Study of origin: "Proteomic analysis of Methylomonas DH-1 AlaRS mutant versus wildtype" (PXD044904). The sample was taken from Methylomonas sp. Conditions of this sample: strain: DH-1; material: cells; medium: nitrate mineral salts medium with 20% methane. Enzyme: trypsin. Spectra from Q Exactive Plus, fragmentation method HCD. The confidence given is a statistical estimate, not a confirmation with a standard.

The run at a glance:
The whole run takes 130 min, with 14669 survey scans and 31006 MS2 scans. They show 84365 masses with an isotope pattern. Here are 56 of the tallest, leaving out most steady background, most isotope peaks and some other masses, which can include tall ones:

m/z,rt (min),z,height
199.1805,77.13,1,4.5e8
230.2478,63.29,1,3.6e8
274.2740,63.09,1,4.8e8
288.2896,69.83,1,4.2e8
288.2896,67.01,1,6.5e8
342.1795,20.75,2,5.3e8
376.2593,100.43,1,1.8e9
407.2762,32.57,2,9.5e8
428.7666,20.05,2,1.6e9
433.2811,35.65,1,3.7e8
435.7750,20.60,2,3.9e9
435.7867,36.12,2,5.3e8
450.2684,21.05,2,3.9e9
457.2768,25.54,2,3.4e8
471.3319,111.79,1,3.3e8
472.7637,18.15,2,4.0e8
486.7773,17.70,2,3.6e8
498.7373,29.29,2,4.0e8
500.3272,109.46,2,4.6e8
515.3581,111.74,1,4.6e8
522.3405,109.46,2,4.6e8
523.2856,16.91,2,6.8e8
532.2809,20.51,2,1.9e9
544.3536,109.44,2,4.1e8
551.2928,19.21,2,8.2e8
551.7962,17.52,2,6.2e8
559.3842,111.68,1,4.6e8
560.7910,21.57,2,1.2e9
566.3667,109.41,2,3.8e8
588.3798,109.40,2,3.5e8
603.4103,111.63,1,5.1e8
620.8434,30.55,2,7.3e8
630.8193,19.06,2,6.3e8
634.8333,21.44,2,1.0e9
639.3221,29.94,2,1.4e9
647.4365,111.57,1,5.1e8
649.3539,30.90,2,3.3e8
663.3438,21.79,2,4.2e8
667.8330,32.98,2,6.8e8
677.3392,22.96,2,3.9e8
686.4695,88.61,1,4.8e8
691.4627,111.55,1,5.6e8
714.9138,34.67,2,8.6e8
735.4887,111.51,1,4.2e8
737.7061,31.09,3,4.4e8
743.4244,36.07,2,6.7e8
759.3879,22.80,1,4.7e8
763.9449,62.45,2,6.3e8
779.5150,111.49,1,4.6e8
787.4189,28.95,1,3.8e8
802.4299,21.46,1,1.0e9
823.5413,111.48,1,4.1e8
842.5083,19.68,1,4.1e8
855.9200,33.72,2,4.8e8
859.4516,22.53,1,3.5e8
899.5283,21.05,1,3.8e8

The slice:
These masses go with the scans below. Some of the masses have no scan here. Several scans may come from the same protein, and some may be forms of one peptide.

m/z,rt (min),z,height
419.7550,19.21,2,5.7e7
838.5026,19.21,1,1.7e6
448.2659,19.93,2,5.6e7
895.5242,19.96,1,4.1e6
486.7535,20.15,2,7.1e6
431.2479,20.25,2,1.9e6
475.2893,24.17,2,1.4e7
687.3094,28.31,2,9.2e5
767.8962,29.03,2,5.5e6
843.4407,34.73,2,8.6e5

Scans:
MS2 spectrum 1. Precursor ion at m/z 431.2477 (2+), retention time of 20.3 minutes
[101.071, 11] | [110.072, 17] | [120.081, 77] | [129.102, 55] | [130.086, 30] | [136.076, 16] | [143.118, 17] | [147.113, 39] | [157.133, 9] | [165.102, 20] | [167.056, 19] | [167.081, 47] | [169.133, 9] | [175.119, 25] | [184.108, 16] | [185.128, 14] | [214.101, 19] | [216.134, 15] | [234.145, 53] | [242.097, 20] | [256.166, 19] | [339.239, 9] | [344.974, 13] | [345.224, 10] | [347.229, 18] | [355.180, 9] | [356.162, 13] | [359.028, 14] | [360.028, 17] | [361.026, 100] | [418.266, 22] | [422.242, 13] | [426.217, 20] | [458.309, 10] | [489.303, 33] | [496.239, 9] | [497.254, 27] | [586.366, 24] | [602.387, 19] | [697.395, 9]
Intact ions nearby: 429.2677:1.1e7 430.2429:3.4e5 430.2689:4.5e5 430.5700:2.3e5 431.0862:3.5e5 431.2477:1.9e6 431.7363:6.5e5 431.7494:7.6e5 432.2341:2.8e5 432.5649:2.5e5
Suggested sequence: QMLAALSK
Assignment confidence: near certain
Source protein: Sec translocon accessory complex subunit YajC (A1356_05090, A0A177PFP9, Methylomonas koyamae)
Annotation:
[101.071, 11] <a1> | [110.072, 17] <none> | [120.081, 77] <none> | [129.102, 55] <y1-H2O> | [130.086, 30] <y1-NH3> | [136.076, 16] <none> | [143.118, 17] <none> | [147.113, 39] <y1> | [157.133, 9] <none> | [165.102, 20] <none> | [167.056, 19] <none> | [167.081, 47] <none> | [169.133, 9] <none> | [175.119, 25] <none> | [184.108, 16] <none> | [185.128, 14] <none> | [214.101, 19] <none> | [216.134, 15] <y2-H2O> | [234.145, 53] <y2> | [242.097, 20] <b2-H2O> | [256.166, 19] <internal-LAA> | [339.239, 9] <none> | [344.974, 13] <none> | [345.224, 10] <none> | [347.229, 18] <y3> | [355.180, 9] <b3-H2O> | [356.162, 13] <b3-NH3> | [359.028, 14] <none> | [360.028, 17] <none> | [361.026, 100] <none> | [418.266, 22] <y4> | [422.242, 13] <p-H2O++> | [426.217, 20] <b4-H2O> | [458.309, 10] <none> | [489.303, 33] <y5> | [496.239, 9] <none> | [497.254, 27] <b5-H2O> | [586.366, 24] <none> | [602.387, 19] <y6> | [697.395, 9] <none>

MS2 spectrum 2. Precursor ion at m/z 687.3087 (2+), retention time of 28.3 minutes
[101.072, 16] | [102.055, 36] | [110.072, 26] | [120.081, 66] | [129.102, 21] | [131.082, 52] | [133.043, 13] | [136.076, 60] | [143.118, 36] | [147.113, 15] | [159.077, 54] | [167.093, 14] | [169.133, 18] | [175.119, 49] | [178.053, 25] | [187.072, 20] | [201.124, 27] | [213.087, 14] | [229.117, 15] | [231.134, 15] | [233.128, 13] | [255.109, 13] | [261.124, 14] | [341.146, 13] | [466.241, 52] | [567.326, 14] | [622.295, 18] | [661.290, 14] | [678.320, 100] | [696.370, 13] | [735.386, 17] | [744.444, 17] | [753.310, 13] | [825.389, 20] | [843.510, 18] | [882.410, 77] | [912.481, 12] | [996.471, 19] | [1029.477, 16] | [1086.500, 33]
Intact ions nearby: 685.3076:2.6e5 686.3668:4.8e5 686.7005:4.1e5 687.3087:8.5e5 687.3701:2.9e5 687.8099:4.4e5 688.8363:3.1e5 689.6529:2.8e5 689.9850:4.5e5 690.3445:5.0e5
Suggested sequence: SAEGFGFPDQYR
Assignment confidence: near certain
Source protein: Ribonuclease P protein component (rnpA, A0A177PBL6, Methylomonas koyamae)
Annotation:
[101.072, 16] <imm(Q)> | [102.055, 36] <imm(E)> | [110.072, 26] <none> | [120.081, 66] <imm(F)> | [129.102, 21] <none> | [131.082, 52] <a2> | [133.043, 13] <none> | [136.076, 60] <imm(Y)> | [143.118, 36] <none> | [147.113, 15] <none> | [159.077, 54] <b2> | [167.093, 14] <none> | [169.133, 18] <none> | [175.119, 49] <y1> | [178.053, 25] <none> | [187.072, 20] <internal-EG> | [201.124, 27] <none> | [213.087, 14] <internal-PD> | [229.117, 15] <none> | [231.134, 15] <none> | [233.128, 13] <none> | [255.109, 13] <none> | [261.124, 14] <none> | [341.146, 13] <internal-PDQ> | [466.241, 52] <y3> | [567.326, 14] <none> | [622.295, 18] <none> | [661.290, 14] <y5-NH3> | [678.320, 100] <y5> | [696.370, 13] <none> | [735.386, 17] <none> | [744.444, 17] <none> | [753.310, 13] <none> | [825.389, 20] <y6> | [843.510, 18] <none> | [882.410, 77] <y7> | [912.481, 12] <none> | [996.471, 19] <none> | [1029.477, 16] <y8> | [1086.500, 33] <y9>

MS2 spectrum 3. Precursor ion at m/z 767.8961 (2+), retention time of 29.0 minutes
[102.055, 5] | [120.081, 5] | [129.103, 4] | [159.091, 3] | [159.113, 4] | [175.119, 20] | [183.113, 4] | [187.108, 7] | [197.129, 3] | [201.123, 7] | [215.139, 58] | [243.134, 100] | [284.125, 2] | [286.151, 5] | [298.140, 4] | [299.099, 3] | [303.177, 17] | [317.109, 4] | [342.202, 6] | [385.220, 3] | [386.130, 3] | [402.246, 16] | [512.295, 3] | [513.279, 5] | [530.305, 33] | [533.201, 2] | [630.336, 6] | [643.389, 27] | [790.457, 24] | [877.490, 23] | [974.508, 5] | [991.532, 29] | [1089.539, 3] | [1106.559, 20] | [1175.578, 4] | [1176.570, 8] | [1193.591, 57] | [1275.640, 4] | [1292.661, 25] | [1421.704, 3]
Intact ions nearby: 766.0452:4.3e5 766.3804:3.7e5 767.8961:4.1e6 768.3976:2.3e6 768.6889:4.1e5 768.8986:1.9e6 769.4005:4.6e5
Suggested sequence: LEVSDNSFIQVQR
Assignment confidence: near certain
Source protein: Sec translocon accessory complex subunit YajC (A1356_05090, A0A177PFP9, Methylomonas koyamae)
Annotation:
[102.055, 5] <imm(E)> | [120.081, 5] <imm(F)> | [129.103, 4] <none> | [159.091, 3] <none> | [159.113, 4] <internal-VS-CO> | [175.119, 20] <y1> | [183.113, 4] <none> | [187.108, 7] <internal-VS> | [197.129, 3] <none> | [201.123, 7] <none> | [215.139, 58] <a2> | [243.134, 100] <b2> | [284.125, 2] <none> | [286.151, 5] <y2-NH3> | [298.140, 4] <none> | [299.099, 3] <internal-SDN-H2O> | [303.177, 17] <y2> | [317.109, 4] <internal-SDN> | [342.202, 6] <b3> | [385.220, 3] <y3-NH3> | [386.130, 3] <none> | [402.246, 16] <y3> | [512.295, 3] <y4-H2O> | [513.279, 5] <y4-NH3> | [530.305, 33] <y4> | [533.201, 2] <none> | [630.336, 6] <none> | [643.389, 27] <y5> | [790.457, 24] <y6> | [877.490, 23] <y7> | [974.508, 5] <y8-NH3> | [991.532, 29] <y8> | [1089.539, 3] <y9-NH3> | [1106.559, 20] <y9> | [1175.578, 4] <y10-H2O> | [1176.570, 8] <y10-NH3> | [1193.591, 57] <y10> | [1275.640, 4] <y11-NH3> | [1292.661, 25] <y11> | [1421.704, 3] <y12>

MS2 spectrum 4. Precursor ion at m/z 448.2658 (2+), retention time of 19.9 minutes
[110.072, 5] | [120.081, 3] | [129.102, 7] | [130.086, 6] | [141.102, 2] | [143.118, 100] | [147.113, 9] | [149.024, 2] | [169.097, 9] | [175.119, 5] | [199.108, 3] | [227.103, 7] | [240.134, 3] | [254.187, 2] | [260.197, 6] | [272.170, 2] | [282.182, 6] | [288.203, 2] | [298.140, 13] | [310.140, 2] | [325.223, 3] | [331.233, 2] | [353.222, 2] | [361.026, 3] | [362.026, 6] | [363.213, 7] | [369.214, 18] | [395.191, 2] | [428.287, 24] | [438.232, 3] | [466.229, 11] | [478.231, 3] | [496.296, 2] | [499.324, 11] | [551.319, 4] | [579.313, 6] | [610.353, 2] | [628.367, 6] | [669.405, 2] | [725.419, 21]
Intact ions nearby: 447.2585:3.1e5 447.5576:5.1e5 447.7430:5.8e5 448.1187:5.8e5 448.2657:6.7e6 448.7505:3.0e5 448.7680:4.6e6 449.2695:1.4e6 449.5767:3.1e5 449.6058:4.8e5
Suggested sequence: (+57.02)-LPEAPAIK
Assignment confidence: very likely
Source protein: Protein-export membrane protein SecG (EDE11_11829, A0ABY2CJG6, Methylomonas methanica)
Annotation:
[110.072, 5] <none> | [120.081, 3] <none> | [129.102, 7] <y1-H2O> | [130.086, 6] <y1-NH3> | [141.102, 2] <internal-AP-CO> | [143.118, 100] <a1> | [147.113, 9] <y1> | [149.024, 2] <none> | [169.097, 9] <internal-AP> | [175.119, 5] <none> | [199.108, 3] <internal-PE-CO> | [227.103, 7] <internal-PE> | [240.134, 3] <internal-APA> | [254.187, 2] <none> | [260.197, 6] <y2> | [272.170, 2] <none> | [282.182, 6] <internal-PAI> | [288.203, 2] <none> | [298.140, 13] <internal-PEA> | [310.140, 2] <none> | [325.223, 3] <none> | [331.233, 2] <y3> | [353.222, 2] <none> | [361.026, 3] <none> | [362.026, 6] <none> | [363.213, 7] <y7++> | [369.214, 18] <a3> | [395.191, 2] <internal-PEAP> | [428.287, 24] <y4> | [438.232, 3] <none> | [466.229, 11] <internal-PEAPA> | [478.231, 3] <none> | [496.296, 2] <none> | [499.324, 11] <y5> | [551.319, 4] <none> | [579.313, 6] <internal-PEAPAI> | [610.353, 2] <y6-H2O> | [628.367, 6] <y6> | [669.405, 2] <none> | [725.419, 21] <y7>

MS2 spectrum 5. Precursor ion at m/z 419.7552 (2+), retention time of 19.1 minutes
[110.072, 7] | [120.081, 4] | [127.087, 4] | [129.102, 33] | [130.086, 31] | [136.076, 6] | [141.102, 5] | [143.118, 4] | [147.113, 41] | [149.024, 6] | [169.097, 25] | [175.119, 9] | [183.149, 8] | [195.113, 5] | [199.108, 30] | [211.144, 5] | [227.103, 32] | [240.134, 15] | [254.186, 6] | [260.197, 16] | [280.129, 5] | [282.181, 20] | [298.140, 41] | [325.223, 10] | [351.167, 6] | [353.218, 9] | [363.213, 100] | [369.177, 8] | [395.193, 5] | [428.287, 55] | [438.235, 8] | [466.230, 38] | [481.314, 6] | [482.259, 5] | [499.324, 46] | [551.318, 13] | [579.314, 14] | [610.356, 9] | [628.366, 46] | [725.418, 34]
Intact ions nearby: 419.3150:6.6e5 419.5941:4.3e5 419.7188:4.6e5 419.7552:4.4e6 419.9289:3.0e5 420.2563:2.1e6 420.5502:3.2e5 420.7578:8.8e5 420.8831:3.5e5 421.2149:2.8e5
Compared with scan 4, this peptide measures about 57.02 Da lighter. The peaks in common include that scan's y1, y2, y4, y5, y6, y7 and y7++.
Suggested sequence: LPEAPAIK
Assignment confidence: near certain
Source protein: Protein-export membrane protein SecG (EDE11_11829, A0ABY2CJG6, Methylomonas methanica)
Annotation:
[110.072, 7] <none> | [120.081, 4] <none> | [127.087, 4] <none> | [129.102, 33] <y1-H2O> | [130.086, 31] <y1-NH3> | [136.076, 6] <none> | [141.102, 5] <internal-AP-CO> | [143.118, 4] <none> | [147.113, 41] <y1> | [149.024, 6] <none> | [169.097, 25] <internal-AP> | [175.119, 9] <none> | [183.149, 8] <a2> | [195.113, 5] <none> | [199.108, 30] <internal-PE-CO> | [211.144, 5] <b2> | [227.103, 32] <internal-PE> | [240.134, 15] <internal-APA> | [254.186, 6] <none> | [260.197, 16] <y2> | [280.129, 5] <internal-PEA-H2O> | [282.181, 20] <internal-PAI> | [298.140, 41] <internal-PEA> | [325.223, 10] <none> | [351.167, 6] <none> | [353.218, 9] <internal-APAI> | [363.213, 100] <y7++> | [369.177, 8] <internal-EAPA> | [395.193, 5] <internal-PEAP> | [428.287, 55] <y4> | [438.235, 8] <none> | [466.230, 38] <internal-PEAPA> | [481.314, 6] <none> | [482.259, 5] <none> | [499.324, 46] <y5> | [551.318, 13] <a6> | [579.314, 14] <b6> | [610.356, 9] <y6-H2O> | [628.366, 46] <y6> | [725.418, 34] <y7>

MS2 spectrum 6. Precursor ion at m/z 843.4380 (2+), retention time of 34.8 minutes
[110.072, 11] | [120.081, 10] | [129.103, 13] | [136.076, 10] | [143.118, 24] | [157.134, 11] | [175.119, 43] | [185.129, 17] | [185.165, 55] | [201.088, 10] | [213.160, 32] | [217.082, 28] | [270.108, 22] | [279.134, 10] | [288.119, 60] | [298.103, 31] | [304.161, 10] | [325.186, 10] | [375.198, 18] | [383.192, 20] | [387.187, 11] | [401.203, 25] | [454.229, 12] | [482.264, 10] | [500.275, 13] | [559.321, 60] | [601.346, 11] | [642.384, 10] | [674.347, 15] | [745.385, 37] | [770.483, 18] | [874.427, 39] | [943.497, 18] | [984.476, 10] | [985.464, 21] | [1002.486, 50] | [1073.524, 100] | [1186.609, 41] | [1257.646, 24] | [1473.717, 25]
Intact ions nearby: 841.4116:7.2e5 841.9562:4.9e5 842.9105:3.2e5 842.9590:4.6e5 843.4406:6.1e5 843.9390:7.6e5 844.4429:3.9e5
Suggested sequence: LVSEALAQEADALAER
Assignment confidence: near certain
Source protein: Transporter (A1507_15095, A0A177N9G8, Methylomonas koyamae)
Annotation:
[110.072, 11] <none> | [120.081, 10] <none> | [129.103, 13] <none> | [136.076, 10] <none> | [143.118, 24] <none> | [157.134, 11] <internal-AL-CO> | [175.119, 43] <y1> | [185.129, 17] <internal-AL> | [185.165, 55] <a2> | [201.088, 10] <internal-EA> | [213.160, 32] <b2> | [217.082, 28] <internal-SE> | [270.108, 22] <internal-SEA-H2O> | [279.134, 10] <none> | [288.119, 60] <internal-SEA> | [298.103, 31] <none> | [304.161, 10] <y2> | [325.186, 10] <none> | [375.198, 18] <y3> | [383.192, 20] <none> | [387.187, 11] <internal-VSEA> | [401.203, 25] <internal-SEAL> | [454.229, 12] <none> | [482.264, 10] <b5-H2O> | [500.275, 13] <b5> | [559.321, 60] <y5> | [601.346, 11] <none> | [642.384, 10] <none> | [674.347, 15] <y6> | [745.385, 37] <y7> | [770.483, 18] <none> | [874.427, 39] <y8> | [943.497, 18] <none> | [984.476, 10] <y9-H2O> | [985.464, 21] <y9-NH3> | [1002.486, 50] <y9> | [1073.524, 100] <y10> | [1186.609, 41] <y11> | [1257.646, 24] <y12> | [1473.717, 25] <y14>

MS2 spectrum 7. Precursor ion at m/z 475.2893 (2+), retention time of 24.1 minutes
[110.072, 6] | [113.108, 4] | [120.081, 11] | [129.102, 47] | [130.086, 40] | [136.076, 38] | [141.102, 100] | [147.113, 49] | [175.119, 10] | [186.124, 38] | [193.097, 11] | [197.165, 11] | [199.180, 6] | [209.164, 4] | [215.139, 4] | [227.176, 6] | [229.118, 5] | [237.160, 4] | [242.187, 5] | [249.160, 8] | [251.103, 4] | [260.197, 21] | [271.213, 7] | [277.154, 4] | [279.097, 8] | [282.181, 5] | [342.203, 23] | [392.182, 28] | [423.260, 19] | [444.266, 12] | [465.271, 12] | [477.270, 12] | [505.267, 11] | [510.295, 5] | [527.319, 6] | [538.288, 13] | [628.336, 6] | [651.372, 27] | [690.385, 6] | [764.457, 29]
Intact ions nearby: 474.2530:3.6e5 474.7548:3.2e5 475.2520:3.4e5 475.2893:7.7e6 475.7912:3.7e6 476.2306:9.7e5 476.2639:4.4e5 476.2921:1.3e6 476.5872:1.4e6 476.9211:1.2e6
Suggested sequence: (+57.02)-KLLDYLK
Assignment confidence: very likely
Source protein: Small ribosomal subunit protein uS15 (rpsO, A0A177MGK4, Methylomonas methanica)
Annotation:
[110.072, 6] <none> | [113.108, 4] <none> | [120.081, 11] <none> | [129.102, 47] <y1-H2O> | [130.086, 40] <y1-NH3> | [136.076, 38] <imm(Y)> | [141.102, 100] <none> | [147.113, 49] <y1> | [175.119, 10] <none> | [186.124, 38] <b1> | [193.097, 11] <none> | [197.165, 11] <none> | [199.180, 6] <internal-LL-CO> | [209.164, 4] <none> | [215.139, 4] <none> | [227.176, 6] <internal-LL> | [229.118, 5] <internal-LD> | [237.160, 4] <none> | [242.187, 5] <y2-H2O> | [249.160, 8] <internal-YL-CO> | [251.103, 4] <internal-DY-CO> | [260.197, 21] <y2> | [271.213, 7] <a2> | [277.154, 4] <internal-YL> | [279.097, 8] <internal-DY> | [282.181, 5] <b2-NH3> | [342.203, 23] <internal-LLD> | [392.182, 28] <internal-LDY> | [423.260, 19] <y3> | [444.266, 12] <none> | [465.271, 12] <none> | [477.270, 12] <none> | [505.267, 11] <internal-LLDY> | [510.295, 5] <b4-NH3> | [527.319, 6] <b4> | [538.288, 13] <y4> | [628.336, 6] <none> | [651.372, 27] <y5> | [690.385, 6] <b5> | [764.457, 29] <y6>

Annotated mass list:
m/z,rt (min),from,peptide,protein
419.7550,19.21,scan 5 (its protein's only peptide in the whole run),LPEAPAIK,Protein-export membrane protein SecG (A0ABY2CJG6) (rests on one peptide)
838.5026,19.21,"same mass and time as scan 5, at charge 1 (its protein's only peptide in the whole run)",LPEAPAIK,Protein-export membrane protein SecG (A0ABY2CJG6) (rests on one peptide)
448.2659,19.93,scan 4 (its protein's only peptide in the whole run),(+57.02)-LPEAPAIK,Protein-export membrane protein SecG (A0ABY2CJG6) (rests on one peptide)
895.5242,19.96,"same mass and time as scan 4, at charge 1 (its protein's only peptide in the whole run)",(+57.02)-LPEAPAIK,Protein-export membrane protein SecG (A0ABY2CJG6) (rests on one peptide)
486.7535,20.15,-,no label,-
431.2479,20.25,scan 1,QMLAALSK,Sec translocon accessory complex subunit YajC (A0A177PFP9)
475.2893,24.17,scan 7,(+57.02)-KLLDYLK,rpsO
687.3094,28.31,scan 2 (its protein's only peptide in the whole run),SAEGFGFPDQYR,rnpA (rests on one peptide)
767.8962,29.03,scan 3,LEVSDNSFIQVQR,Sec translocon accessory complex subunit YajC (A0A177PFP9)
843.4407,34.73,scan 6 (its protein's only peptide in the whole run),LVSEALAQEADALAER,Transporter (A0A177N9G8) (rests on one peptide)

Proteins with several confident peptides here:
- Scans 1 and 3: 2 peptides of Sec translocon accessory complex subunit YajC (A1356_05090, A0A177PFP9, Methylomonas koyamae). These scans cover residues 53-60 and 84-96 of its 116 residues.